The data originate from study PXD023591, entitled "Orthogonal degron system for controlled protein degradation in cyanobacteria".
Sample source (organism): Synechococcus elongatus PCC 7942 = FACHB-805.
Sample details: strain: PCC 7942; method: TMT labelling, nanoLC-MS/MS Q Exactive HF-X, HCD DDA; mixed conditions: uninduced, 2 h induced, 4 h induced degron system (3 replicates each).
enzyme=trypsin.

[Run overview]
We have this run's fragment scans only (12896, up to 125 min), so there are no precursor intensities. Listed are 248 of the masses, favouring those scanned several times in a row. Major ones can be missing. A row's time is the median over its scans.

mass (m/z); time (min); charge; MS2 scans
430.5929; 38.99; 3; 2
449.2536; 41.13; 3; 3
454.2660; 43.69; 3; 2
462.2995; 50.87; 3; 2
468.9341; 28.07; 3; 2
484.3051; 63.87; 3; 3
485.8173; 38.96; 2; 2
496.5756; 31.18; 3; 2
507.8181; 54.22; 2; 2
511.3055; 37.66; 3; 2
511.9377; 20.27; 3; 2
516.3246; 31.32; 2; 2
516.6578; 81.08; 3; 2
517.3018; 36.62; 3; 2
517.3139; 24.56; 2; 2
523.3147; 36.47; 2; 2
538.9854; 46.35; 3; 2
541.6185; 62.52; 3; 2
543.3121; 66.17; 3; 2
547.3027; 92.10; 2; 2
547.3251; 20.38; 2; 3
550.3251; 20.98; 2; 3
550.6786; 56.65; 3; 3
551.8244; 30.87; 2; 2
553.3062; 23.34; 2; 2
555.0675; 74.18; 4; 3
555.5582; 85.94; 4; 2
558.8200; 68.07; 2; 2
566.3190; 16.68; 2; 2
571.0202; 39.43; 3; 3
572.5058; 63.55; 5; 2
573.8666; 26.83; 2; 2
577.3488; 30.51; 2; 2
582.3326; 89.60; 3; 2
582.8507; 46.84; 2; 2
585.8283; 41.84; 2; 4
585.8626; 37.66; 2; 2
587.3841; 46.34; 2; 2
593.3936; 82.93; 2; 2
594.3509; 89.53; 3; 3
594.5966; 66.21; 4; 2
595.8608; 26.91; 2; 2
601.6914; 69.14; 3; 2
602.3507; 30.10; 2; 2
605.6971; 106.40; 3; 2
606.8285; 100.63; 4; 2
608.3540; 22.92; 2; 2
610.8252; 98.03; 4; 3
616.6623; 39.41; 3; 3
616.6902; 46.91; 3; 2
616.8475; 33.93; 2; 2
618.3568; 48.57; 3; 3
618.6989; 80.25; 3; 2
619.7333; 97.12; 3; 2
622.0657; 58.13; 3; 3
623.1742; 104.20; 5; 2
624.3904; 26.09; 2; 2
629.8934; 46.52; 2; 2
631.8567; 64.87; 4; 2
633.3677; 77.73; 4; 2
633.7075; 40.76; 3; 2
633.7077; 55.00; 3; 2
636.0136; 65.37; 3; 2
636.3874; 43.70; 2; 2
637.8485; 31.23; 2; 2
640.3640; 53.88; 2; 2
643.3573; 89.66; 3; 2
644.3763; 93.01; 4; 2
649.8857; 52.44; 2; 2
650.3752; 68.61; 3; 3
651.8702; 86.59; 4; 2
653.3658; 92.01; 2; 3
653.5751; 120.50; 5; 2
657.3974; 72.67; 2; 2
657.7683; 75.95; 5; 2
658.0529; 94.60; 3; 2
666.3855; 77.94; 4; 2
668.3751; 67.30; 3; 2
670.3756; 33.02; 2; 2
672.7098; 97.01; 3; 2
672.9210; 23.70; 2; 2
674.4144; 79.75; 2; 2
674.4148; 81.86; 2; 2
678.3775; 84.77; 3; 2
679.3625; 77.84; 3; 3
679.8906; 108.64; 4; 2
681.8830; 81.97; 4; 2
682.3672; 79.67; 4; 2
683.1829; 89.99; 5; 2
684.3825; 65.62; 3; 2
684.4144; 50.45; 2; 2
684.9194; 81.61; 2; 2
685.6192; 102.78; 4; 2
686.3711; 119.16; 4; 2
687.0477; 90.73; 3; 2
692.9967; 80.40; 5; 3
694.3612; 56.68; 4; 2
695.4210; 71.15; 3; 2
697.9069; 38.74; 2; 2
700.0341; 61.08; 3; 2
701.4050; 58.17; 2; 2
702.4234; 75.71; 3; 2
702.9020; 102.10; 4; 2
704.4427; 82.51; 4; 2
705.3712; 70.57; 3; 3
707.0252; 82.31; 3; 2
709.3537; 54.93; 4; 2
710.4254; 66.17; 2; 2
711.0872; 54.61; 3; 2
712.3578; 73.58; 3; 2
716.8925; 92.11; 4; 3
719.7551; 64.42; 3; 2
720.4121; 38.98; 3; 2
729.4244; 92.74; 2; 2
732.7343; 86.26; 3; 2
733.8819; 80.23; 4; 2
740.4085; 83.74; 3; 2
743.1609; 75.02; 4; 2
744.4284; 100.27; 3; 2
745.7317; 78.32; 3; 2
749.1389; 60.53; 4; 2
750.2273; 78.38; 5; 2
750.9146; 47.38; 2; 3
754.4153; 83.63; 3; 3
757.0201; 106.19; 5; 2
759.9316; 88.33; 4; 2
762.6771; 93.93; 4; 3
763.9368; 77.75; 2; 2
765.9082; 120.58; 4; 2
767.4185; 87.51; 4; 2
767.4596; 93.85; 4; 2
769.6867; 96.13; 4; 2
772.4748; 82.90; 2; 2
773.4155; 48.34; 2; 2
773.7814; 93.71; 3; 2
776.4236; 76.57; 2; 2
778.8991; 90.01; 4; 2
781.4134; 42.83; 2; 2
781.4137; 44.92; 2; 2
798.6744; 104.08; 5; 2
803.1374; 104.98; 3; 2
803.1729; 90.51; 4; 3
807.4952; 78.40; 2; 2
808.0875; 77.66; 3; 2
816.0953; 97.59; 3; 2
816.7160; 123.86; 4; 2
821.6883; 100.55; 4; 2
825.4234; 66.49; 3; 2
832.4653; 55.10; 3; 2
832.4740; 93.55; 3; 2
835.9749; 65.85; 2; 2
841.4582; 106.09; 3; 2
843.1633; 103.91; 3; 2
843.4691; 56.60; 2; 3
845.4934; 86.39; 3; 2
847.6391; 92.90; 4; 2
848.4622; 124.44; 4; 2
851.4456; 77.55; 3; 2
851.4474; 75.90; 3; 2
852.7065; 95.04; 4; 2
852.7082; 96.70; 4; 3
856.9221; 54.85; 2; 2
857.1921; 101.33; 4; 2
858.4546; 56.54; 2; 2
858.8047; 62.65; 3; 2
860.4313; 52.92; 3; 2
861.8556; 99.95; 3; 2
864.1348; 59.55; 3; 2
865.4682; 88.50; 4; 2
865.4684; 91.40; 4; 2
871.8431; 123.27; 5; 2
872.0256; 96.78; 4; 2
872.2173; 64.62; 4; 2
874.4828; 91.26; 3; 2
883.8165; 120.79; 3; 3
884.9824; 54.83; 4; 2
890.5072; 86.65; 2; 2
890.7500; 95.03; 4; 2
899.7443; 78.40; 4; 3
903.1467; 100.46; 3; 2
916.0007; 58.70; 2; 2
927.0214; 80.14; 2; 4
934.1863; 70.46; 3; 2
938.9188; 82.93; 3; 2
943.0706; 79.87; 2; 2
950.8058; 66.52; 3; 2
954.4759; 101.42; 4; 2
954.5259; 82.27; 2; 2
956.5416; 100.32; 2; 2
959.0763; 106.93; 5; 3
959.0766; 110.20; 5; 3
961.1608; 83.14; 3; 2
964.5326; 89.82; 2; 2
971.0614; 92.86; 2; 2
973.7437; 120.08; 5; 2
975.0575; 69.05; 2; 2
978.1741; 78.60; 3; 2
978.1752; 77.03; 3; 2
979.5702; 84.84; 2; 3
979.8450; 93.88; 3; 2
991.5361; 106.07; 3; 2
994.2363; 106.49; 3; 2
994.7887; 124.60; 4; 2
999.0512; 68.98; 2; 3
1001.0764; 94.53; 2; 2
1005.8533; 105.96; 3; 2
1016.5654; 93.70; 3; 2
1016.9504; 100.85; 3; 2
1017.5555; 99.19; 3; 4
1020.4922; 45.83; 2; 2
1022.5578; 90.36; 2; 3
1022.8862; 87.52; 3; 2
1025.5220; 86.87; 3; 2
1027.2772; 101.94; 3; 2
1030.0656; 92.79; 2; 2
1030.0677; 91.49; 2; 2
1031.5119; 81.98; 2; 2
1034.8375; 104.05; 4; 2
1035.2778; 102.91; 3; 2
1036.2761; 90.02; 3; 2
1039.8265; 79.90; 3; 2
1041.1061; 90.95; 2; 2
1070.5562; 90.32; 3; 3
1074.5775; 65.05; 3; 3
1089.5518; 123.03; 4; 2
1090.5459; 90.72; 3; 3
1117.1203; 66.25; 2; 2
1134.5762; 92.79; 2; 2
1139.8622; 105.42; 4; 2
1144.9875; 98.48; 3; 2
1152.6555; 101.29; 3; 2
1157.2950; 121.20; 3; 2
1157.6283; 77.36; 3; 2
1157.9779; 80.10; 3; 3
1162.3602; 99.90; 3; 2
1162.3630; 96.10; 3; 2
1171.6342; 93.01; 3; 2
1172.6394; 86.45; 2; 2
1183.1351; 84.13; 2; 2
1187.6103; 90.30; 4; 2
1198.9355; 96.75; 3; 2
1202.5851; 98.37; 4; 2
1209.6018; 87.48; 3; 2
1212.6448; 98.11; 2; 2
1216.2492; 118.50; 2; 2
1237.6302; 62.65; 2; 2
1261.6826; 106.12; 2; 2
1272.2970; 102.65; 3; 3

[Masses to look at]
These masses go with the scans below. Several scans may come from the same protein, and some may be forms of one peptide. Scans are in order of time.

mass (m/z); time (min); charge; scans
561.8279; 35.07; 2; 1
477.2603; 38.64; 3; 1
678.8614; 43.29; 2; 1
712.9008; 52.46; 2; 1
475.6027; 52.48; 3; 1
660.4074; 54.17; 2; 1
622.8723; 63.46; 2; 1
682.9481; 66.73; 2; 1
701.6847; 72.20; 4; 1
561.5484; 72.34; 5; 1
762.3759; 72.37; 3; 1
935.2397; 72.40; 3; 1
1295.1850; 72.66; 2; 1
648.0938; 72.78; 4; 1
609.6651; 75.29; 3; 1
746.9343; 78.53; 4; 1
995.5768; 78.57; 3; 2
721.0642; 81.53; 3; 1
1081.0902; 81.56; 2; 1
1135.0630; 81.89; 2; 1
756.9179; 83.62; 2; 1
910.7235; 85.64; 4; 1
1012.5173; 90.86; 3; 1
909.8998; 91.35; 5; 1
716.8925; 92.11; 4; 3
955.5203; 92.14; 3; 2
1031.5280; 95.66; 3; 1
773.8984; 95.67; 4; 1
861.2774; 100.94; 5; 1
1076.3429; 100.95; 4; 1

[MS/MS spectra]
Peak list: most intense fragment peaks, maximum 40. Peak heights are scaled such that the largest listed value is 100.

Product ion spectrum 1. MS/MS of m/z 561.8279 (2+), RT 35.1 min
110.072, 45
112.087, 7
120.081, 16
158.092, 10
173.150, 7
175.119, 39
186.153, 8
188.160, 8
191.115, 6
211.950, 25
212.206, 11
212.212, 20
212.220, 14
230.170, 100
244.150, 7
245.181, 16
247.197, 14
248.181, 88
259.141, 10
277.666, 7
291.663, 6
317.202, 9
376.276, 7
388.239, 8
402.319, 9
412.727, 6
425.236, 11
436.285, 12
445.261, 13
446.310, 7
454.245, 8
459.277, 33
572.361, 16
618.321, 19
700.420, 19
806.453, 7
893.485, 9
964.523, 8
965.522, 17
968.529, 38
Peak annotations: 175.12: y1 | 806.45: y7 | 317.20: b1 | 388.24: b2 | 459.28: b3 | 572.36: b4 | 700.42: b5 | 158.09: y1-NH3 | 259.14: y2-NH3 | 112.09: imm. R-NH3 | 120.08: imm. F | 230.17: whole tag
Plausible peptides:
#1 (tmt)-SAAIQFTR (0.99)
Source protein: Photosystem II reaction center Psb28 protein (psb28, Q31ML0)

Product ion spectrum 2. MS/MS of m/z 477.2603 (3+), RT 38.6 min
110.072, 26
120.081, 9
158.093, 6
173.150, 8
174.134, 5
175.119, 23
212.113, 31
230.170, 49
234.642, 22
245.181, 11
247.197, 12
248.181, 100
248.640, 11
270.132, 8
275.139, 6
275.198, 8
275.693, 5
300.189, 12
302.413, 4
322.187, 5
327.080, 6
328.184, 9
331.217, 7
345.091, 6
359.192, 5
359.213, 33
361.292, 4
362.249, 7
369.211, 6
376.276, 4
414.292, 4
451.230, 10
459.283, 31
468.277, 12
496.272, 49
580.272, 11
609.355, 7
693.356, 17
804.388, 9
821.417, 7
Peak annotations: 175.12: y1 | 451.23: y3 | 580.27: y4 | 693.36: y5 | 821.42: y6 | 359.21: b1 | 496.27: b2 | 248.64: b2 2+ | 609.36: b3 | 369.21: b4 2+ | 158.09: y1-NH3 | 804.39: y6-NH3 | 331.22: a1 | 468.28: a2 | 110.07: imm. H | 120.08: imm. F | 230.17: whole tag
Plausible peptides:
#1 (tmt)-EHLQLEFER (0.99)
Source protein: Serine/threonine protein kinase (Synpcc7942_0600, Q31QN7)

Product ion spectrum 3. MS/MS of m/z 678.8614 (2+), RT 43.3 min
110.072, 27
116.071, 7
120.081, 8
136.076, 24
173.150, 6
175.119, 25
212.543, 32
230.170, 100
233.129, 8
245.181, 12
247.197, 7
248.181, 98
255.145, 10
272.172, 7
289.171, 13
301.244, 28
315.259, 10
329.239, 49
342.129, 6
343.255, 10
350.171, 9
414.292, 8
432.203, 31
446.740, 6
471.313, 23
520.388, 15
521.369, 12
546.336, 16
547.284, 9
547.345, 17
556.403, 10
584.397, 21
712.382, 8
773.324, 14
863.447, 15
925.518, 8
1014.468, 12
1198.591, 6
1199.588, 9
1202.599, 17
Peak annotations: 175.12: y1 | 272.17: y2 | 432.20: y3 | 773.32: y6 | 1014.47: y9 | 343.26: b1 | 414.29: b2 | 471.31: b3 | 584.40: b4 | 925.52: b7 | 255.15: y2-NH3 | 315.26: a1 | 556.40: a4 | 342.13: PED internal | 230.17: whole tag
Plausible peptides:
#1 (tmt)-LAGIPEDC(cam)PR (0.99)
Source protein: DUF3038 domain-containing protein (Synpcc7942_2455, Q31KD4)

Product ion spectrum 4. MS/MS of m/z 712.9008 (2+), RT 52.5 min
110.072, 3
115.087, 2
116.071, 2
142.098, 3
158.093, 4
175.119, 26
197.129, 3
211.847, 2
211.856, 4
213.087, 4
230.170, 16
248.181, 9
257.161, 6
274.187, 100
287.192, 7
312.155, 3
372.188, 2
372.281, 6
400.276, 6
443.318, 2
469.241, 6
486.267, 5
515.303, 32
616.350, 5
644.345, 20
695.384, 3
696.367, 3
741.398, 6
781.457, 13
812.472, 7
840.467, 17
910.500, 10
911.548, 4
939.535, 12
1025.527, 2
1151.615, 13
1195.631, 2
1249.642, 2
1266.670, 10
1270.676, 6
Peak annotations: 175.12: y1 | 274.19: y2 | 486.27: y4 | 781.46: y7 | 910.50: y8 | 1025.53: y9 | 287.19: b1 | 400.28: b2 | 515.30: b3 | 644.35: b4 | 741.40: b5 | 840.47: b6 | 939.54: b7 | 1151.62: b9 | 158.09: y1-NH3 | 257.16: y2-NH3 | 372.19: y3-NH3 | 469.24: y4-NH3 | 372.28: a2 | 616.35: a4 | 812.47: a6 | 197.13: PV internal | 213.09: PD internal | 312.16: VPD internal | 230.17: whole tag
Plausible peptides:
#1 (tmt)-GIDEPVVPDVR (0.99)
Source protein: Photosystem II reaction center Psb28 protein (psb28, Q31ML0)

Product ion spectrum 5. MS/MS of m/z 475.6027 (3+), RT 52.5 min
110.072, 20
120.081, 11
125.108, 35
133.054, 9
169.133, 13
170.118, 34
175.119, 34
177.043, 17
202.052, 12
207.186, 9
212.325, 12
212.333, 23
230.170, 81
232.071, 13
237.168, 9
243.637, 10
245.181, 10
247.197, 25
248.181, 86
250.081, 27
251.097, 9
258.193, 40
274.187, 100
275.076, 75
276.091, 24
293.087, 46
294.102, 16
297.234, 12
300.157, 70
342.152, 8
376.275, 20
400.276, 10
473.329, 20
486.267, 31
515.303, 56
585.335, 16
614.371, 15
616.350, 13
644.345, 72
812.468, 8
Same neutral mass as scan 4, at another charge and at about the same time. Recurring here: that scan's b2, b3, b4, y1, y2 and y4.
Peak annotations: 175.12: y1 | 274.19: y2 | 486.27: y4 | 243.64: y4 2+ | 585.34: y5 | 400.28: b2 | 515.30: b3 | 644.35: b4 | 616.35: a4 | 230.17: whole tag
Plausible peptides:
#1 (tmt)-GIDEPVVPDVR (0.99)
Source protein: Photosystem II reaction center Psb28 protein (psb28, Q31ML0)

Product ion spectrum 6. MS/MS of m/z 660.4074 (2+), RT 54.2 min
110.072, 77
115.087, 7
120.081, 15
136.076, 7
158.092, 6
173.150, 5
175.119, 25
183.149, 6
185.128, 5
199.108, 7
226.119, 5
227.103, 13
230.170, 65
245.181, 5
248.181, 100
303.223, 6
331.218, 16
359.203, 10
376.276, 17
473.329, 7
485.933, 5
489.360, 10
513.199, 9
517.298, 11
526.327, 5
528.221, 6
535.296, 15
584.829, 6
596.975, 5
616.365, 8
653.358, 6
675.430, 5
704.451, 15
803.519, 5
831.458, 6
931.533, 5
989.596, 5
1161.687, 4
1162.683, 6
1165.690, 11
Peak annotations: 376.28: y1 | 489.36: y2 | 704.45: y4 | 803.52: y5 | 989.60: y6 | 331.22: b1 | 517.30: b2 | 616.37: b3 | 831.46: b5 | 303.22: a1 | 230.17: whole tag
Plausible peptides:
#1 (tmt)-TWVSQLK(tmt) (0.99)
Source protein: Flavodoxin (isiB, P10340)

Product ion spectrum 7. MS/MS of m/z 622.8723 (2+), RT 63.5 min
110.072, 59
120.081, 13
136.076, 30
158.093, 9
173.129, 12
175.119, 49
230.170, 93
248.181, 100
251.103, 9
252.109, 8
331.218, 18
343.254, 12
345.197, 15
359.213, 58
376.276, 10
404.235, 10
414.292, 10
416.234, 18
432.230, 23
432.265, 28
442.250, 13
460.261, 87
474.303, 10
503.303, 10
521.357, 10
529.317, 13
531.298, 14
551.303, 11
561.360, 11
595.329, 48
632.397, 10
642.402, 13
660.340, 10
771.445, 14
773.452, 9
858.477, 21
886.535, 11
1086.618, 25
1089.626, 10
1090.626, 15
Peak annotations: 175.12: y1 | 474.30: y4 | 773.45: y7 | 886.54: y8 | 359.21: b1 | 529.32: b3 | 642.40: b4 | 771.45: b5 | 858.48: b6 | 158.09: y1-NH3 | 331.22: a1 | 230.17: whole tag
Plausible peptides:
#1 (tmt)-ELGLESVLR (0.99)
Source protein: DUF3038 domain-containing protein (Synpcc7942_2455, Q31KD4)

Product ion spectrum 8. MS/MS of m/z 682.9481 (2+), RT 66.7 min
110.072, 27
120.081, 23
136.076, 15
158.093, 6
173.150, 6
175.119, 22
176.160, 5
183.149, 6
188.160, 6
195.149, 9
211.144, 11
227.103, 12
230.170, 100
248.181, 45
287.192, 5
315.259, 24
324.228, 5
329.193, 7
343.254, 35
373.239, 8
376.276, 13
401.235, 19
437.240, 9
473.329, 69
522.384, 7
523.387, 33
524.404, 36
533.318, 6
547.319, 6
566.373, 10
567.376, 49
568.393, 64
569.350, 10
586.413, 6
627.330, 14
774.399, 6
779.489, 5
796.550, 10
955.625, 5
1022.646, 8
Peak annotations: 376.28: y1 | 473.33: y2 | 586.41: y3 | 796.55: y5 | 1022.65: y7 | 343.25: b1 | 569.35: b3 | 779.49: b5 | 315.26: a1 | 324.23: PLI internal | 437.24: PEPL internal | 230.17: whole tag
Plausible peptides:
#1 (tmt)-LPEPLIPK(tmt) (0.99)
Source protein: Tryptophan--tRNA ligase (trpS, Q31NN1)

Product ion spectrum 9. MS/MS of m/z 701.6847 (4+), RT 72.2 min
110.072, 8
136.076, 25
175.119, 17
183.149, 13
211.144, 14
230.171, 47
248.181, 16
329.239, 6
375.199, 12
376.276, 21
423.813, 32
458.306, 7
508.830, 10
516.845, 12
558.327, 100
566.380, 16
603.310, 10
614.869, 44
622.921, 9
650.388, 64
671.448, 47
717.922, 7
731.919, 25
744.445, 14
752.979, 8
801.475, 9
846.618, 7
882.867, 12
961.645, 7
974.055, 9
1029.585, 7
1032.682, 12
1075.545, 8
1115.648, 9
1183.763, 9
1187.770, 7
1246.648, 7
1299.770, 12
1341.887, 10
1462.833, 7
Peak annotations: 376.28: y1 | 846.62: y3 | 423.81: y3 2+ | 961.65: y4 | 1032.68: y5 | 516.85: y5 2+ | 566.38: y6 2+ | 622.92: y7 2+ | 1341.89: y8 | 671.45: y8 2+ | 752.98: y9 2+ | 1115.65: b7 | 558.33: b7 2+ | 614.87: b8 2+ | 1299.77: b9 | 650.39: b9 2+ | 1462.83: b10 | 731.92: b10 2+ | 183.15: PL-CO internal | 211.14: PL internal | 136.08: imm. Y | 230.17: whole tag
Plausible peptides:
#1 (tmt)-K(tmt)EGGLGDLAYPLVADLK(tmt)K(tmt) (0.99)
Source protein: thioredoxin-dependent peroxiredoxin (tpxA, Q7X4K8)
Further peaks fit a co-eluting peptide: (tmt)-VMIIDLDAER, charge 2, m/z 702.39; its peaks: 175.12: y1 | 375.20: y3 | 603.31: y5 | 801.48: b5 | 1029.59: b7 | 1075.55: y9

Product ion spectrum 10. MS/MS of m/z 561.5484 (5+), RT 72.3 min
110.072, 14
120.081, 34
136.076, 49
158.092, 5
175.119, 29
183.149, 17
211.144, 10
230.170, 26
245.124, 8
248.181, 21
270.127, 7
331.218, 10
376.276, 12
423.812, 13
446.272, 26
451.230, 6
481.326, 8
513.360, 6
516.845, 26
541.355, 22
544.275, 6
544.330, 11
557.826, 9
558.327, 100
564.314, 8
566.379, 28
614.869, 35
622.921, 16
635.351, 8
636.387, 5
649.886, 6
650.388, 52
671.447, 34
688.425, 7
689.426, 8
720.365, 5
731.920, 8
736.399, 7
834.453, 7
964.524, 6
Same neutral mass as scan 9, at another charge and at about the same time. Shared peaks include that scan's b9 2+, b10 2+, y1, y3 2+, y5 2+, y6 2+, y7 2+ and y8 2+.
Peak annotations: 376.28: y1 | 423.81: y3 2+ | 481.33: y4 2+ | 516.85: y5 2+ | 566.38: y6 2+ | 622.92: y7 2+ | 671.45: y8 2+ | 558.33: b7 2+ | 614.87: b8 2+ | 650.39: b9 2+ | 731.92: b10 2+ | 183.15: PL-CO internal | 211.14: PL internal | 136.08: imm. Y | 230.17: whole tag
Plausible peptides:
#1 (tmt)-K(tmt)EGGLGDLAYPLVADLK(tmt)K(tmt) (0.99)
Source protein: thioredoxin-dependent peroxiredoxin (tpxA, Q7X4K8)

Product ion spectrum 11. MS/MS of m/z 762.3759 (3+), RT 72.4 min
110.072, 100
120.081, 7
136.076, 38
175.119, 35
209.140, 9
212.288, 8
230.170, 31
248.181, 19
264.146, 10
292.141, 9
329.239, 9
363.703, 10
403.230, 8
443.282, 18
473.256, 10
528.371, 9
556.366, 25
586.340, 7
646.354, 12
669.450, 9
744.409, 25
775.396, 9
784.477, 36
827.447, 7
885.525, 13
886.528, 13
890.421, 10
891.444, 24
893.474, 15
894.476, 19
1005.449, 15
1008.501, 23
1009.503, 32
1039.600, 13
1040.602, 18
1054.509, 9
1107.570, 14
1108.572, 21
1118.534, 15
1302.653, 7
Peak annotations: 175.12: y1 | 646.35: y6 | 775.40: y7 | 890.42: y8 | 1005.45: y9 | 1118.53: y10 | 473.26: b2 | 586.34: b3 | 744.41: b5 | 891.44: b6 | 1054.51: b7 | 827.45: b6-CH4SO | 136.08: imm. Y | 230.17: whole tag
Plausible peptides:
#1 (tmt)-QDITGM(ox)YLLDDEGELATR (0.99)
Source protein: Photosystem II reaction center Psb28 protein (psb28, Q31ML0)
Further peaks fit a co-eluting peptide: (tmt)-VNIIDTPGHVDFTIEVER, charge 3, m/z 761.74; its peaks: 403.23: y3 | 443.28: b2 | 556.37: b3 | 669.45: b4 | 784.48: b5 | 885.53: b6 | 893.47: y7 | 1008.50: y8 | 1039.60: b8 | 1107.57: y9

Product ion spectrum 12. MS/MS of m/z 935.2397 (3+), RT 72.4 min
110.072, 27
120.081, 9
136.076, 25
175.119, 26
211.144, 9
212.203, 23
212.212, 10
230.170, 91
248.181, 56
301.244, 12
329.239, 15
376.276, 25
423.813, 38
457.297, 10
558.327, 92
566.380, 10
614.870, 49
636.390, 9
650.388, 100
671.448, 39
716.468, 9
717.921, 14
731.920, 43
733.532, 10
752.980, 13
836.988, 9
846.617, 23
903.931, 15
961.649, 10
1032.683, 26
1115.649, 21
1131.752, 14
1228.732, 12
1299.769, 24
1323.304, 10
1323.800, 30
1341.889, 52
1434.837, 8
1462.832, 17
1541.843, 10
The same neutral mass as scan 10, in a different charge state and at about the same time. Shared peaks include scan 10's b7 2+, b8 2+, b9 2+, b10 2+, y1, y3 2+, y6 2+ and y8 2+.
Peak annotations: 376.28: y1 | 733.53: y2 | 846.62: y3 | 423.81: y3 2+ | 961.65: y4 | 1032.68: y5 | 1131.75: y6 | 566.38: y6 2+ | 1341.89: y8 | 671.45: y8 2+ | 752.98: y9 2+ | 716.47: b2 | 1115.65: b7 | 558.33: b7 2+ | 1228.73: b8 | 614.87: b8 2+ | 1299.77: b9 | 650.39: b9 2+ | 1462.83: b10 | 731.92: b10 2+ | 836.99: b12 2+ | 1434.84: a10 | 211.14: PL internal | 136.08: imm. Y | 230.17: whole tag
Plausible peptides:
#1 (tmt)-K(tmt)EGGLGDLAYPLVADLK(tmt)K(tmt) (0.99)
Source protein: thioredoxin-dependent peroxiredoxin (tpxA, Q7X4K8)

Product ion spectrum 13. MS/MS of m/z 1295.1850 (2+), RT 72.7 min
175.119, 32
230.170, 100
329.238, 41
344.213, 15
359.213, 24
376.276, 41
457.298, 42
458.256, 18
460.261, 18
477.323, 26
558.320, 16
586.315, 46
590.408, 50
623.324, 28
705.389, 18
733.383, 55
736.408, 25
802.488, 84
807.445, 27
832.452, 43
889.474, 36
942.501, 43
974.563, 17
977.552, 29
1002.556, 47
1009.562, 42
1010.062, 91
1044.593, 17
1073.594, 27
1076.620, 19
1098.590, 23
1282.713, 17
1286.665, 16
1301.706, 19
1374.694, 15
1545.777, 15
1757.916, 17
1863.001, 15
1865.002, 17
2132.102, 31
Peak annotations: 376.28: y1 | 477.32: y2 | 590.41: y3 | 802.49: y5 | 1044.59: y7 | 1757.92: y14 | 2132.10: y17 | 344.21: b1 | 458.26: b2 | 586.32: b3 | 733.38: b4 | 832.45: b5 | 889.47: b6 | 1002.56: b7 | 1073.59: b8 | 1301.71: b10 | 1545.78: b12 | 558.32: a3 | 705.39: a4 | 974.56: a7 | 1286.67: prec-NH3 2+ | 230.17: whole tag
Plausible peptides:
#1 (tmt)-NNQFVGLAIDEDNQPDLTK(tmt) (0.99)
Source protein: Flavodoxin (isiB, P10340)

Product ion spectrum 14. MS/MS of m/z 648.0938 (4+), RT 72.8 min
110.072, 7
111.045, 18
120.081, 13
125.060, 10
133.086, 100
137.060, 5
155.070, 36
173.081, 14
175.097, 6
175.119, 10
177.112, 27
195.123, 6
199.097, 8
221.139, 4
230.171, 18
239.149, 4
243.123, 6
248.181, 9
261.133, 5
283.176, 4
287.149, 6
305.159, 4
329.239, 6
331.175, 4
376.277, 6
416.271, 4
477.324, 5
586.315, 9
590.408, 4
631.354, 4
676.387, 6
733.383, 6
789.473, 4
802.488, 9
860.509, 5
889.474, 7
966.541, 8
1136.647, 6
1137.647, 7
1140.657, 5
The same neutral mass as scan 13, at another charge and at about the same time. Recurring here: scan 13's b3, b4, b6, y1, y2, y3 and y5.
Peak annotations: 376.28: y1 | 477.32: y2 | 590.41: y3 | 802.49: y5 | 586.32: b3 | 733.38: b4 | 889.47: b6 | 120.08: imm. F | 230.17: whole tag
Plausible peptides:
#1 (tmt)-NNQFVGLAIDEDNQPDLTK(tmt) (0.90)
Source protein: Flavodoxin (isiB, P10340)
Further peaks fit a co-eluting peptide: (tmt)-VSPYIAFLR, charge 2, m/z 647.89; its peaks: 175.12: y1 | 416.27: b2 | 676.39: b4 | 789.47: b5 | 860.51: b6 | 966.54: y8

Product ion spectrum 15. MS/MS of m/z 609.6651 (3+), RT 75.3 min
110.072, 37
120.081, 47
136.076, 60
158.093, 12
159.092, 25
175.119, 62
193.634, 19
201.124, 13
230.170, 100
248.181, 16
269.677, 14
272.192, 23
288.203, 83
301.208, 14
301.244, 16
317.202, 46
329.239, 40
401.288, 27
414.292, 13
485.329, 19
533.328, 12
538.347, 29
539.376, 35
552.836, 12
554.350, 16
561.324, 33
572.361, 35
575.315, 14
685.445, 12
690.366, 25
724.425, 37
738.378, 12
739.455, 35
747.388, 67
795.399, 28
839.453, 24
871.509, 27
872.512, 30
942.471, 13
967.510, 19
Peak annotations: 175.12: y1 | 288.20: y2 | 401.29: y3 | 538.35: y4 | 269.68: y4 2+ | 724.43: y5 | 839.45: y6 | 967.51: y7 | 317.20: b1 | 561.32: b3 | 690.37: b4 | 747.39: b5 | 158.09: y1-NH3 | 533.33: a3 | 110.07: imm. H | 120.08: imm. F | 159.09: imm. W | 230.17: whole tag
Plausible peptides:
#1 (tmt)-SPFEGLQDWHLLR (0.99)
Source protein: DUF2555 domain-containing protein (Synpcc7942_0291, Q31RJ6)

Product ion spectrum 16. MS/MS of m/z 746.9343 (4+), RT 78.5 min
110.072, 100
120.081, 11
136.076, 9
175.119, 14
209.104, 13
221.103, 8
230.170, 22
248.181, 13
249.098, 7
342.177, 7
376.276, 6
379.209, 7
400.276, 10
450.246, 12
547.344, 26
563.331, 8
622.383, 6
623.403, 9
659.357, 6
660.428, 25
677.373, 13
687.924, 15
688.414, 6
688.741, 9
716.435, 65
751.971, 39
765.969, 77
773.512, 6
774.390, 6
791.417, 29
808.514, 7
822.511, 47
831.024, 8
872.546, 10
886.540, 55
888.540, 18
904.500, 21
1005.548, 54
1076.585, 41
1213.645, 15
Peak annotations: 175.12: y1 | 379.21: y3 | 450.25: y4 | 563.33: y5 | 677.37: y6 | 791.42: y7 | 904.50: y8 | 1005.55: y9 | 1076.59: y10 | 1213.65: y11 | 400.28: b2 | 547.34: b3 | 660.43: b4 | 773.51: b5 | 888.54: b6 | 623.40: b7 2+ | 687.92: b8 2+ | 716.44: b9 2+ | 765.97: b10 2+ | 822.51: b11 2+ | 886.54: b12 2+ | 774.39: y7-NH3 | 209.10: HA internal | 342.18: INN internal | 659.36: DK(tmt)EG internal | 110.07: imm. H | 120.08: imm. F | 230.17: whole tag
Plausible peptides:
#1 (tmt)-GLFIIDK(tmt)EGVIQHATINNLAFGR (0.99)
Source protein: thioredoxin-dependent peroxiredoxin (tpxA, Q7X4K8)

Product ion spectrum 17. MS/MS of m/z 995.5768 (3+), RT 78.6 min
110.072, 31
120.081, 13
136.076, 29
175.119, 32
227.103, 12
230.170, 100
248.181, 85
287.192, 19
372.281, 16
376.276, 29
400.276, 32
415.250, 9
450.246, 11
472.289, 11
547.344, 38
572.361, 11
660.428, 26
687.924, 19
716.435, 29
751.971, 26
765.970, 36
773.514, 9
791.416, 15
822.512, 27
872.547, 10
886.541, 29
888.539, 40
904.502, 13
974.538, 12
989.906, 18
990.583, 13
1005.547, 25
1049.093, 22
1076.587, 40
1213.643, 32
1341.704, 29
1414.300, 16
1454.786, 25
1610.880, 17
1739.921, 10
Same neutral mass as scan 16, at another charge and at about the same time. Recurring here: that scan's b12 2+, y1, y4, y7, y8, y9, y10 and y11.
Peak annotations: 175.12: y1 | 450.25: y4 | 791.42: y7 | 904.50: y8 | 1005.55: y9 | 1076.59: y10 | 1213.64: y11 | 1341.70: y12 | 1454.79: y13 | 1610.88: y15 | 1739.92: y16 | 1049.09: y17 2+ | 287.19: b1 | 400.28: b2 | 547.34: b3 | 660.43: b4 | 773.51: b5 | 888.54: b6 | 687.92: b8 2+ | 716.44: b9 2+ | 765.97: b10 2+ | 822.51: b11 2+ | 886.54: b12 2+ | 990.58: b14 2+ | 372.28: a2 | 989.91: prec-NH3 3+ | 110.07: imm. H | 120.08: imm. F | 230.17: whole tag
Plausible peptides:
#1 (tmt)-GLFIIDK(tmt)EGVIQHATINNLAFGR (0.99)
Source protein: thioredoxin-dependent peroxiredoxin (tpxA, Q7X4K8)

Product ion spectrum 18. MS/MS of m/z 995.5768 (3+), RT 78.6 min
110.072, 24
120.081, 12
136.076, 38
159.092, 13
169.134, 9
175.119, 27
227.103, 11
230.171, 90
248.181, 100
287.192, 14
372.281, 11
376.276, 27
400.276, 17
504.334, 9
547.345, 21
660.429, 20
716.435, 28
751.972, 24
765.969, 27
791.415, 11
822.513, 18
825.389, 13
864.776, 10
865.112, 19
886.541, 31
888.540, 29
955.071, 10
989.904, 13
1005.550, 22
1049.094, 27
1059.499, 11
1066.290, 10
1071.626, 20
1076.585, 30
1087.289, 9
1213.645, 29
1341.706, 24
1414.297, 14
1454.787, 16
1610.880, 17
The same precursor as scan 17 and at about the same time. Shared peaks include that scan's y7, y9, y10, y11, y12, y13, y15 and y17 2+.
Peak annotations: 175.12: y1 | 791.42: y7 | 1005.55: y9 | 1076.59: y10 | 1213.65: y11 | 1341.71: y12 | 1454.79: y13 | 1610.88: y15 | 1049.09: y17 2+ | 287.19: b1 | 400.28: b2 | 547.35: b3 | 660.43: b4 | 888.54: b6 | 716.44: b9 2+ | 765.97: b10 2+ | 822.51: b11 2+ | 886.54: b12 2+ | 955.07: b13 2+ | 372.28: a2 | 989.90: prec-NH3 3+ | 110.07: imm. H | 120.08: imm. F | 230.17: whole tag
Plausible peptides:
#1 (tmt)-GLFIIDK(tmt)EGVIQHATINNLAFGR (0.99)
Source protein: thioredoxin-dependent peroxiredoxin (tpxA, Q7X4K8)

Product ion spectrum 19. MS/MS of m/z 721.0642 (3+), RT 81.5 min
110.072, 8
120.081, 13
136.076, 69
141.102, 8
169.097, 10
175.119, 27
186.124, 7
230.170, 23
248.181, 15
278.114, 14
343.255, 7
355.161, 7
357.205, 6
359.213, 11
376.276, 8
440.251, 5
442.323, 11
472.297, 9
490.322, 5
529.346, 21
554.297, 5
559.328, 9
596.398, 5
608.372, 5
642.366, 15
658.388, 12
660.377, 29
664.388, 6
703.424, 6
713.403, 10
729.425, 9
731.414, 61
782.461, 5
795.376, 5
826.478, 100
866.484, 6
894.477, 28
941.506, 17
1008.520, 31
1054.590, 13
Peak annotations: 175.12: y1 | 529.35: y5 | 658.39: y6 | 729.43: y7 | 826.48: y8 | 941.51: y9 | 1054.59: y10 | 359.21: b1 | 472.30: b2 | 559.33: b3 | 660.38: b4 | 731.41: b5 | 894.48: b6 | 1008.52: b7 | 642.37: b4-H2O | 713.40: b5-H2O | 703.42: a5 | 866.48: a6 | 141.10: PA-CO internal | 169.10: PA internal | 278.11: YN internal | 355.16: PAEG internal | 136.08: imm. Y | 230.17: whole tag
Plausible peptides:
#1 (tmt)-EISTAYNVLDPAEGIALR (0.99)
Source protein: thioredoxin-dependent peroxiredoxin (tpxA, Q7X4K8)

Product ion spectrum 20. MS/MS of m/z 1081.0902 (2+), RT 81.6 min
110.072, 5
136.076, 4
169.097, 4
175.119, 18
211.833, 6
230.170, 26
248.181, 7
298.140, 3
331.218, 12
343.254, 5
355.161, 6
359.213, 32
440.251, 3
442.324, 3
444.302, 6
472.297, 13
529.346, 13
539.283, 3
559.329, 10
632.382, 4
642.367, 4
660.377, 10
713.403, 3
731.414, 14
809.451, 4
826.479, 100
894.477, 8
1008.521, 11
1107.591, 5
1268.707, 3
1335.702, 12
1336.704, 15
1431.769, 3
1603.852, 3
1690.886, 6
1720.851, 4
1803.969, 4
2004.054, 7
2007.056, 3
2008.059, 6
Same neutral mass as scan 19, at another charge and at about the same time. Shared peaks include that scan's b3, b4, b5, b6, b7, y1, y5 and y8.
Peak annotations: 175.12: y1 | 529.35: y5 | 826.48: y8 | 359.21: b1 | 472.30: b2 | 559.33: b3 | 660.38: b4 | 731.41: b5 | 894.48: b6 | 1008.52: b7 | 1107.59: b8 | 1335.70: b10 | 809.45: y8-NH3 | 642.37: b4-H2O | 713.40: b5-H2O | 331.22: a1 | 444.30: a2 | 632.38: a4 | 169.10: PA internal | 298.14: PAE internal | 355.16: PAEG internal | 539.28: PAEGIA internal | 136.08: imm. Y | 230.17: whole tag | 1336.70: b10 iso1
Plausible peptides:
#1 (tmt)-EISTAYNVLDPAEGIALR (0.99)
Source protein: thioredoxin-dependent peroxiredoxin (tpxA, Q7X4K8)

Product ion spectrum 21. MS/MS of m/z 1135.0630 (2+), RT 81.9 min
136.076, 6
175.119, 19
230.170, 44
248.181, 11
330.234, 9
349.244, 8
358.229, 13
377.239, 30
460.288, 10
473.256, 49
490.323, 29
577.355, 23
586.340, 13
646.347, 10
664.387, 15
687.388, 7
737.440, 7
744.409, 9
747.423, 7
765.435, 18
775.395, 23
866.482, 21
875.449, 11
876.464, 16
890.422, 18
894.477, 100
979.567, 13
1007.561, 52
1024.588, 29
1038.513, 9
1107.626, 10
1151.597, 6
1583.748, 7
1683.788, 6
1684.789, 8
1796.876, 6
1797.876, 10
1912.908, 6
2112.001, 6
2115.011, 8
Compared with scan 11, this peptide measures about 15.99 Da lighter. Recurring here: that scan's b2, b3, b5, y1, y6, y7 and y8. Shifted by that mass: that scan's b6 to 875.45, b7 to 1038.51.
Peak annotations: 175.12: y1 | 460.29: y4 | 646.35: y6 | 775.40: y7 | 890.42: y8 | 1683.79: y15 | 1796.88: y16 | 358.23: b1 | 473.26: b2 | 586.34: b3 | 687.39: b4 | 744.41: b5 | 875.45: b6 | 1038.51: b7 | 1151.60: b8 | 330.23: a1 | 136.08: imm. Y | 230.17: whole tag | 1684.79: y15 iso1 | 1797.88: y16 iso1
Plausible peptides:
#1 (tmt)-QDITGMYLLDDEGELATR (0.99)
Source protein: Photosystem II reaction center Psb28 protein (psb28, Q31ML0)

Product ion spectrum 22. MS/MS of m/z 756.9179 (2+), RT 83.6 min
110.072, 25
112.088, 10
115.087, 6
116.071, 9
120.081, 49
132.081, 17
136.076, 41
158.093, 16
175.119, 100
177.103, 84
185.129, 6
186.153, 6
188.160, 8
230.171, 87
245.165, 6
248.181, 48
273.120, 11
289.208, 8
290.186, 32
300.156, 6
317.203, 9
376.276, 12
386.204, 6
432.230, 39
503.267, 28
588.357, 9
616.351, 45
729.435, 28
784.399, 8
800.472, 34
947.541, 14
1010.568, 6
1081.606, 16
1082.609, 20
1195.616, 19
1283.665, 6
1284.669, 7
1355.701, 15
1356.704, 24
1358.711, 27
Peak annotations: 175.12: y1 | 784.40: y6 | 1010.57: y8 | 1081.61: y9 | 317.20: b1 | 432.23: b2 | 503.27: b3 | 616.35: b4 | 729.44: b5 | 800.47: b6 | 947.54: b7 | 158.09: y1-NH3 | 273.12: y2-NH3 | 386.20: y3-NH3 | 289.21: a1 | 588.36: a4 | 185.13: AL internal | 300.16: DAL internal | 112.09: imm. R-NH3 | 120.08: imm. F | 136.08: imm. Y | 230.17: whole tag | 1082.61: y9 iso1
Plausible peptides:
#1 (tmt)-SDALIAFYLDR (0.99)
Source protein: DUF3038 domain-containing protein (Synpcc7942_2455, Q31KD4)

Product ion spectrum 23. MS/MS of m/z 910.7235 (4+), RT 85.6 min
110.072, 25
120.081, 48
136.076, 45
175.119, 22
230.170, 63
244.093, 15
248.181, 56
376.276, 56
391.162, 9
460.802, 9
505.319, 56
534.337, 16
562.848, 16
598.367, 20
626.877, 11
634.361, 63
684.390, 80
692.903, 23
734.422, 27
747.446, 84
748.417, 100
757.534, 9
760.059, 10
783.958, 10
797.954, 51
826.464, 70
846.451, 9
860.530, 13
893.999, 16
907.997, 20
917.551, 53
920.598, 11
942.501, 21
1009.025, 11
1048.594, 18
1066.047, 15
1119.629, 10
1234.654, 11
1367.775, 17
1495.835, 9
Peak annotations: 376.28: y1 | 505.32: y2 | 634.36: y3 | 747.45: y4 | 860.53: y5 | 917.55: y6 | 1048.59: y7 | 1119.63: y8 | 1234.65: y9 | 757.53: b3 | 920.60: b4 | 460.80: b4 2+ | 534.34: b5 2+ | 562.85: b6 2+ | 598.37: b7 2+ | 626.88: b8 2+ | 1367.78: b9 | 684.39: b9 2+ | 1495.84: b10 | 748.42: b10 2+ | 797.95: b11 2+ | 826.46: b12 2+ | 908.00: b13 2+ | 1009.03: b15 2+ | 1066.05: b16 2+ | 942.50: b14-H2O 2+ | 244.09: DQ internal | 391.16: FQD internal | 120.08: imm. F | 136.08: imm. Y | 230.17: whole tag
Plausible peptides:
#1 (tmt)-K(tmt)VAYFGAGDQVGYSDNFQDAMGILEEK(tmt) (0.99)
Source protein: Flavodoxin (isiB, P10340)

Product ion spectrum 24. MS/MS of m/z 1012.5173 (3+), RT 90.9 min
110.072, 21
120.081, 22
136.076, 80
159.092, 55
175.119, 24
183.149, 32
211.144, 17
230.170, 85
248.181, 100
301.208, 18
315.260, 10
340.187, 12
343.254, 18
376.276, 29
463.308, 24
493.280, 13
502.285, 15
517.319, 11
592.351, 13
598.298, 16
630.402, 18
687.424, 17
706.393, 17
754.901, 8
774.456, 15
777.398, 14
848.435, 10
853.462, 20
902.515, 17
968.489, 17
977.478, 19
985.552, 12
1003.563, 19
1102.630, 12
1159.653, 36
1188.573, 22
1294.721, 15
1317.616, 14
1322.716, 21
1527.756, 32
Peak annotations: 376.28: y1 | 463.31: y2 | 592.35: y3 | 706.39: y4 | 853.46: y5 | 968.49: y6 | 1188.57: y8 | 1317.62: y9 | 1527.76: y11 | 343.25: b1 | 517.32: b3 | 630.40: b4 | 687.42: b5 | 774.46: b6 | 902.52: b7 | 1003.56: b8 | 1102.63: b9 | 1159.65: b10 | 1322.72: b11 | 985.55: b8-H2O | 315.26: a1 | 1294.72: a11 | 183.15: PI-CO internal | 211.14: PI internal | 340.19: PIE internal | 120.08: imm. F | 136.08: imm. Y | 159.09: imm. W | 230.17: whole tag
Plausible peptides:
#1 (tmt)-ISSLGSQTVGYWPIEGYDFNESK(tmt) (0.99)
Source protein: Flavodoxin (isiB, P10340)

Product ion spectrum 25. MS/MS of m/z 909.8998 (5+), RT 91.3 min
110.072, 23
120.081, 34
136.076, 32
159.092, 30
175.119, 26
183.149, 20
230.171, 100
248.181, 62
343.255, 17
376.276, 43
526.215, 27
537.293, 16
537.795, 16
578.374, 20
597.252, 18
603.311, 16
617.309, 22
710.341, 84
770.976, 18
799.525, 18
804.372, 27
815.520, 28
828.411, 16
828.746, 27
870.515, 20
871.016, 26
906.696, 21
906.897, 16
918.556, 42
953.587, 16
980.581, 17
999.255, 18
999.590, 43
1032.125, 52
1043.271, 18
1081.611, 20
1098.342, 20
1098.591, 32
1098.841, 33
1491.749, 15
Peak annotations: 376.28: y1 | 815.52: y5 | 578.37: y8 2+ | 870.52: y14 2+ | 1032.13: y17 2+ | 999.26: y23 3+ | 537.29: b8 2+ | 617.31: b9 2+ | 710.34: b11 2+ | 804.37: b13 2+ | 828.41: b18 3+ | 120.08: imm. F | 159.09: imm. W | 230.17: whole tag | 537.80: b8 2+ iso1 | 828.75: b18 3+ iso1 | 871.02: y14 2+ iso1 | 999.59: y23 3+ iso1
Plausible peptides:
#1 (tmt)-SRETVAAEC(cam)ADMGWGQFK(tmt)PLLAEAAIEALRPIQTK(tmt) (0.90)
Source protein: Tryptophan--tRNA ligase (trpS, Q31NN1)

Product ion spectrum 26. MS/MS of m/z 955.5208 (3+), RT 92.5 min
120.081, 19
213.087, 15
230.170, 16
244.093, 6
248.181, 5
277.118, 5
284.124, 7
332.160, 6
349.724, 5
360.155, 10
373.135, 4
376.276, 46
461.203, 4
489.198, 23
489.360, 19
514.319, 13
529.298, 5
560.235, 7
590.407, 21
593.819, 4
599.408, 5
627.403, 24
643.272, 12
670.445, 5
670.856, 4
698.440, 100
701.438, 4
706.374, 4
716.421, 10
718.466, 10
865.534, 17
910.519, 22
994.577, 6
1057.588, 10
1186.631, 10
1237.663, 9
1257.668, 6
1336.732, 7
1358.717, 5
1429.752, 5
Peak annotations: 376.28: y1 | 489.36: y2 | 590.41: y3 | 718.47: y4 | 865.53: y5 | 994.58: y6 | 1237.66: y8 | 1336.73: y9 | 514.32: b3 | 627.40: b4 | 698.44: b5 | 910.52: b7 | 1057.59: b8 | 1186.63: b9 | 1257.67: b10 | 1358.72: b11 | 1429.75: b12 | 701.44: y4-NH3 | 599.41: a4 | 670.45: a5 | 213.09: PD internal | 244.09: DQ internal | 277.12: FE internal | 284.12: APD internal | 360.16: PDF internal | 373.14: DQE internal | 489.20: PDFE internal | 560.24: PDFEA internal | 120.08: imm. F | 230.17: whole tag
Plausible peptides:
#1 (tmt)-VGQLAPDFEATAVVDQEFQTIK(tmt) (0.99)
Source protein: thioredoxin-dependent peroxiredoxin (tpxA, Q7X4K8)

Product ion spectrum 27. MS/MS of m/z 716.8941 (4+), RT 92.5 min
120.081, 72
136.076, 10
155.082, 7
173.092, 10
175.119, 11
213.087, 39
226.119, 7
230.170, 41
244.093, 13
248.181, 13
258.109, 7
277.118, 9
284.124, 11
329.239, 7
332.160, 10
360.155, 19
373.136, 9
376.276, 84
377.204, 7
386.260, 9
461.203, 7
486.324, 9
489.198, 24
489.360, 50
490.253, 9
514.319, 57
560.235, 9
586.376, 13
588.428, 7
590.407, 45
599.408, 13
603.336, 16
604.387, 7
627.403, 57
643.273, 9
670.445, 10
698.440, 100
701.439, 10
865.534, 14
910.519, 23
The same neutral mass as scan 26, in a different charge state and at about the same time. Shared peaks include that scan's b3, b4, b5, b7, y1, y2, y3 and y5.
Peak annotations: 376.28: y1 | 489.36: y2 | 590.41: y3 | 865.53: y5 | 329.24: b1 | 386.26: b2 | 514.32: b3 | 627.40: b4 | 698.44: b5 | 910.52: b7 | 701.44: y4-NH3 | 486.32: a3 | 599.41: a4 | 670.45: a5 | 155.08: AT-H2O internal | 173.09: AT internal | 213.09: PD internal | 244.09: DQ internal | 258.11: QE internal | 277.12: FE internal | 284.12: APD internal | 360.16: PDF internal | 373.14: DQE internal | 489.20: PDFE internal | 560.24: PDFEA internal | 120.08: imm. F | 230.17: whole tag
Plausible peptides:
#1 (tmt)-VGQLAPDFEATAVVDQEFQTIK(tmt) (0.90)
Source protein: thioredoxin-dependent peroxiredoxin (tpxA, Q7X4K8)

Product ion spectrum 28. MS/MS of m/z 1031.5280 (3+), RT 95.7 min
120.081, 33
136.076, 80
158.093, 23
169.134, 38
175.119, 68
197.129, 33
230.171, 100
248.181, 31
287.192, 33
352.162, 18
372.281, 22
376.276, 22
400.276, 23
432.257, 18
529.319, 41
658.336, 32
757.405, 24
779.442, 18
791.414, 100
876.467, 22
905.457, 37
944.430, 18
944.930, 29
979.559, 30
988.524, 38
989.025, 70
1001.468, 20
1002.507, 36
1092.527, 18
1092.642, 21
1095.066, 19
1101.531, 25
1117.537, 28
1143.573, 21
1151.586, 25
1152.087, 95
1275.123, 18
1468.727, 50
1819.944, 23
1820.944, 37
Peak annotations: 175.12: y1 | 432.26: y4 | 779.44: y7 | 979.56: y9 | 1092.64: y10 | 1819.94: y16 | 988.52: y17 2+ | 1151.59: y20 2+ | 287.19: b1 | 400.28: b2 | 529.32: b3 | 791.41: b5 | 905.46: b6 | 1002.51: b7 | 1117.54: b8 | 944.43: b14 2+ | 158.09: y1-NH3 | 372.28: a2 | 120.08: imm. F | 136.08: imm. Y | 230.17: whole tag | 944.93: b14 2+ iso1 | 989.03: y17 2+ iso1 | 1820.94: y16 iso1
Plausible peptides:
#1 (tmt)-GLEFDNPDRPEC(cam)NNLLSLYAILSGR (0.99)
Source protein: Tryptophan--tRNA ligase (trpS, Q31NN1)

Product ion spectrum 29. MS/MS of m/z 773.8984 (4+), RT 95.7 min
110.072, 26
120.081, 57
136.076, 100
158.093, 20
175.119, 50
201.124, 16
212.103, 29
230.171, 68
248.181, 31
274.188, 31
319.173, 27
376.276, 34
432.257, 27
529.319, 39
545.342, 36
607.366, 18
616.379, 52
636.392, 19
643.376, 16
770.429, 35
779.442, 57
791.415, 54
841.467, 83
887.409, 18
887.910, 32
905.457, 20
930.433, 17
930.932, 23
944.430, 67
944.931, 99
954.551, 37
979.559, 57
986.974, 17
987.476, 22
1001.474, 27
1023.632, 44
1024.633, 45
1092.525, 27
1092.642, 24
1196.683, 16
The same neutral mass as scan 28, in a different charge state and at about the same time. The peaks in common include that scan's b5, b6, b14 2+, y1, y4, y7, y9 and y10.
Peak annotations: 175.12: y1 | 319.17: y3 | 432.26: y4 | 545.34: y5 | 616.38: y6 | 779.44: y7 | 979.56: y9 | 1092.64: y10 | 529.32: b3 | 791.42: b5 | 905.46: b6 | 887.41: b13 2+ | 944.43: b14 2+ | 158.09: y1-NH3 | 1092.53: b17-NH3 2+ | 201.12: LS internal | 212.10: NP internal | 120.08: imm. F | 136.08: imm. Y | 230.17: whole tag | 887.91: b13 2+ iso1 | 944.93: b14 2+ iso1
Plausible peptides:
#1 (tmt)-GLEFDNPDRPEC(cam)NNLLSLYAILSGR (0.99)
Source protein: Tryptophan--tRNA ligase (trpS, Q31NN1)

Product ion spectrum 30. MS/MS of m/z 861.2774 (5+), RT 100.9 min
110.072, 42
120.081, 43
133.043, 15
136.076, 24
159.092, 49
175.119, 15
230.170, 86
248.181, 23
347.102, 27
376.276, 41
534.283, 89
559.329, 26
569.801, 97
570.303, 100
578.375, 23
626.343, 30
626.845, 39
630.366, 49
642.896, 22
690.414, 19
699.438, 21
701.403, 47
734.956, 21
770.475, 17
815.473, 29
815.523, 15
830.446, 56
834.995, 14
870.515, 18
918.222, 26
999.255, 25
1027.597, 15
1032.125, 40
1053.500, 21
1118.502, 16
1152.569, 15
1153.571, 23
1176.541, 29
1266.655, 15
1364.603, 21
Compared with scan 25, this peptide measures about 243.11 Da lighter. Recurring here: that scan's y1, y5, y8 2+, y14 2+, y17 2+ and y23 3+.
Peak annotations: 376.28: y1 | 815.52: y5 | 578.38: y8 2+ | 642.90: y9 2+ | 699.44: y10 2+ | 734.96: y11 2+ | 770.48: y12 2+ | 835.00: y13 2+ | 870.52: y14 2+ | 1032.13: y17 2+ | 918.22: y21 3+ | 999.26: y23 3+ | 559.33: b3 | 630.37: b4 | 701.40: b5 | 830.45: b6 | 1176.54: b9 | 1364.60: b11 | 347.10: C(cam)AD internal | 690.41: GQFK(tmt) internal | 120.08: imm. F | 133.04: imm. C(cam) | 159.09: imm. W | 230.17: whole tag
Plausible peptides:
#1 (tmt)-ETVAAEC(cam)ADMGWGQFK(tmt)PLLAEAAIEALRPIQTK(tmt) (0.99)
Source protein: Tryptophan--tRNA ligase (trpS, Q31NN1)

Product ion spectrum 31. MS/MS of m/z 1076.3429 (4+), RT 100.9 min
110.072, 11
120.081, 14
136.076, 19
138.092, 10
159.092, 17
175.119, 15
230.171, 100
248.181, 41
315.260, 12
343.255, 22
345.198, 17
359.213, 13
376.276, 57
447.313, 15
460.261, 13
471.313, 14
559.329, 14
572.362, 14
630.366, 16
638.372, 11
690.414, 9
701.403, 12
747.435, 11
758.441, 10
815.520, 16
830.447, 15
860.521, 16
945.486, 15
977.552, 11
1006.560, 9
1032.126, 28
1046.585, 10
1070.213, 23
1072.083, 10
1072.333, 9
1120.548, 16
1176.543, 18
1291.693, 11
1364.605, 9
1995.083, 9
Same neutral mass as scan 30, at another charge and at about the same time. The peaks in common include scan 30's b4, b5, b6, b9, b11, y1, y5 and y17 2+.
Peak annotations: 376.28: y1 | 815.52: y5 | 1032.13: y17 2+ | 359.21: b1 | 460.26: b2 | 559.33: b3 | 630.37: b4 | 701.40: b5 | 830.45: b6 | 1176.54: b9 | 1364.61: b11 | 1120.55: b16 2+ | 1072.08: prec-NH3 4+ | 120.08: imm. F | 159.09: imm. W | 230.17: whole tag | 1072.33: prec-NH3 4+ iso1
Plausible peptides:
#1 (tmt)-ETVAAEC(cam)ADMGWGQFK(tmt)PLLAEAAIEALRPIQTK(tmt) (0.90)
Source protein: Tryptophan--tRNA ligase (trpS, Q31NN1)
Further peaks fit a co-eluting peptide: (tmt)-IQTWFTVADLGGWAK(tmt), charge 2, m/z 1076.11; its peaks: 447.31: y2 | 471.31: b2 | 572.36: b3 | 690.41: y4 | 747.44: y5 | 758.44: b4 | 860.52: y6 | 1006.56: b6 | 1046.59: y8 | 1291.69: b9

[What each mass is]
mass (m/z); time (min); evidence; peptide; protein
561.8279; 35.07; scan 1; (tmt)-SAAIQFTR; psb28
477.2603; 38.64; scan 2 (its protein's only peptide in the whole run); (tmt)-EHLQLEFER; Serine/threonine protein kinase (Q31QN7) (rests on one peptide)
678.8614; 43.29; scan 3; (tmt)-LAGIPEDC(cam)PR; DUF3038 domain-containing protein (Q31KD4)
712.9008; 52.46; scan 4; (tmt)-GIDEPVVPDVR; psb28
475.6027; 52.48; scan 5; (tmt)-GIDEPVVPDVR; psb28
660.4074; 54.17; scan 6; (tmt)-TWVSQLK(tmt); isiB
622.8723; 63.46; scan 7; (tmt)-ELGLESVLR; DUF3038 domain-containing protein (Q31KD4)
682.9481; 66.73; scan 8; (tmt)-LPEPLIPK(tmt); trpS
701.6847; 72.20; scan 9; (tmt)-K(tmt)EGGLGDLAYPLVADLK(tmt)K(tmt); tpxA
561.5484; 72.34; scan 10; (tmt)-K(tmt)EGGLGDLAYPLVADLK(tmt)K(tmt); tpxA
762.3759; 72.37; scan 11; (tmt)-QDITGM(ox)YLLDDEGELATR; psb28
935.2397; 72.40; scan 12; (tmt)-K(tmt)EGGLGDLAYPLVADLK(tmt)K(tmt); tpxA
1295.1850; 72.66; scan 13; (tmt)-NNQFVGLAIDEDNQPDLTK(tmt); isiB
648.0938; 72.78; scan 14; (tmt)-NNQFVGLAIDEDNQPDLTK(tmt); isiB
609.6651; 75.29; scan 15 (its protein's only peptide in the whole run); (tmt)-SPFEGLQDWHLLR; DUF2555 domain-containing protein (Q31RJ6) (rests on one peptide)
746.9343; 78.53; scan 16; (tmt)-GLFIIDK(tmt)EGVIQHATINNLAFGR; tpxA
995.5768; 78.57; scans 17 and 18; (tmt)-GLFIIDK(tmt)EGVIQHATINNLAFGR; tpxA
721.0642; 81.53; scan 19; (tmt)-EISTAYNVLDPAEGIALR; tpxA
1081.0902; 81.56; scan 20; (tmt)-EISTAYNVLDPAEGIALR; tpxA
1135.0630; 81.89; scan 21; (tmt)-QDITGMYLLDDEGELATR; psb28
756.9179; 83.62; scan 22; (tmt)-SDALIAFYLDR; DUF3038 domain-containing protein (Q31KD4)
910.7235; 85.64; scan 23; (tmt)-K(tmt)VAYFGAGDQVGYSDNFQDAMGILEEK(tmt); isiB
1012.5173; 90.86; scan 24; (tmt)-ISSLGSQTVGYWPIEGYDFNESK(tmt); isiB
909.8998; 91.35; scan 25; (tmt)-SRETVAAEC(cam)ADMGWGQFK(tmt)PLLAEAAIEALRPIQTK(tmt); trpS
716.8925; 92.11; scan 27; (tmt)-VGQLAPDFEATAVVDQEFQTIK(tmt); tpxA
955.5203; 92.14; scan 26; (tmt)-VGQLAPDFEATAVVDQEFQTIK(tmt); tpxA
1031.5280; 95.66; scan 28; (tmt)-GLEFDNPDRPEC(cam)NNLLSLYAILSGR; trpS
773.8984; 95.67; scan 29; (tmt)-GLEFDNPDRPEC(cam)NNLLSLYAILSGR; trpS
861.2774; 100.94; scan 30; (tmt)-ETVAAEC(cam)ADMGWGQFK(tmt)PLLAEAAIEALRPIQTK(tmt); trpS
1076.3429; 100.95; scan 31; (tmt)-ETVAAEC(cam)ADMGWGQFK(tmt)PLLAEAAIEALRPIQTK(tmt); trpS

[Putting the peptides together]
- Scans 1, 4, 5, 11 and 21: 3 peptides of Photosystem II reaction center Psb28 protein (psb28, Q31ML0). These scans cover residues 2-20 and 48-65 of its 112 residues.
- Scans 3, 7 and 22: 3 peptides of DUF3038 domain-containing protein (Synpcc7942_2455, Q31KD4). These scans cover residues 31-40, 70-78 and 143-153 of its 210 residues.
- Scans 6, 13, 14, 23 and 24: 4 peptides of Flavodoxin (isiB, P10340). These scans cover residues 83-132, 136-154 and 159-165 of its 170 residues.
- Scans 8, 25, 28, 29, 30 and 31: 4 peptides of Tryptophan--tRNA ligase (trpS, Q31NN1). These scans cover residues 196-203 and 252-311 of its 355 residues.
- Scans 9, 10, 12, 16, 17, 18, 19, 20, 26 and 27: 4 peptides of thioredoxin-dependent peroxiredoxin (tpxA, Q7X4K8). These scans cover residues 8-29 and 92-150 of its 198 residues.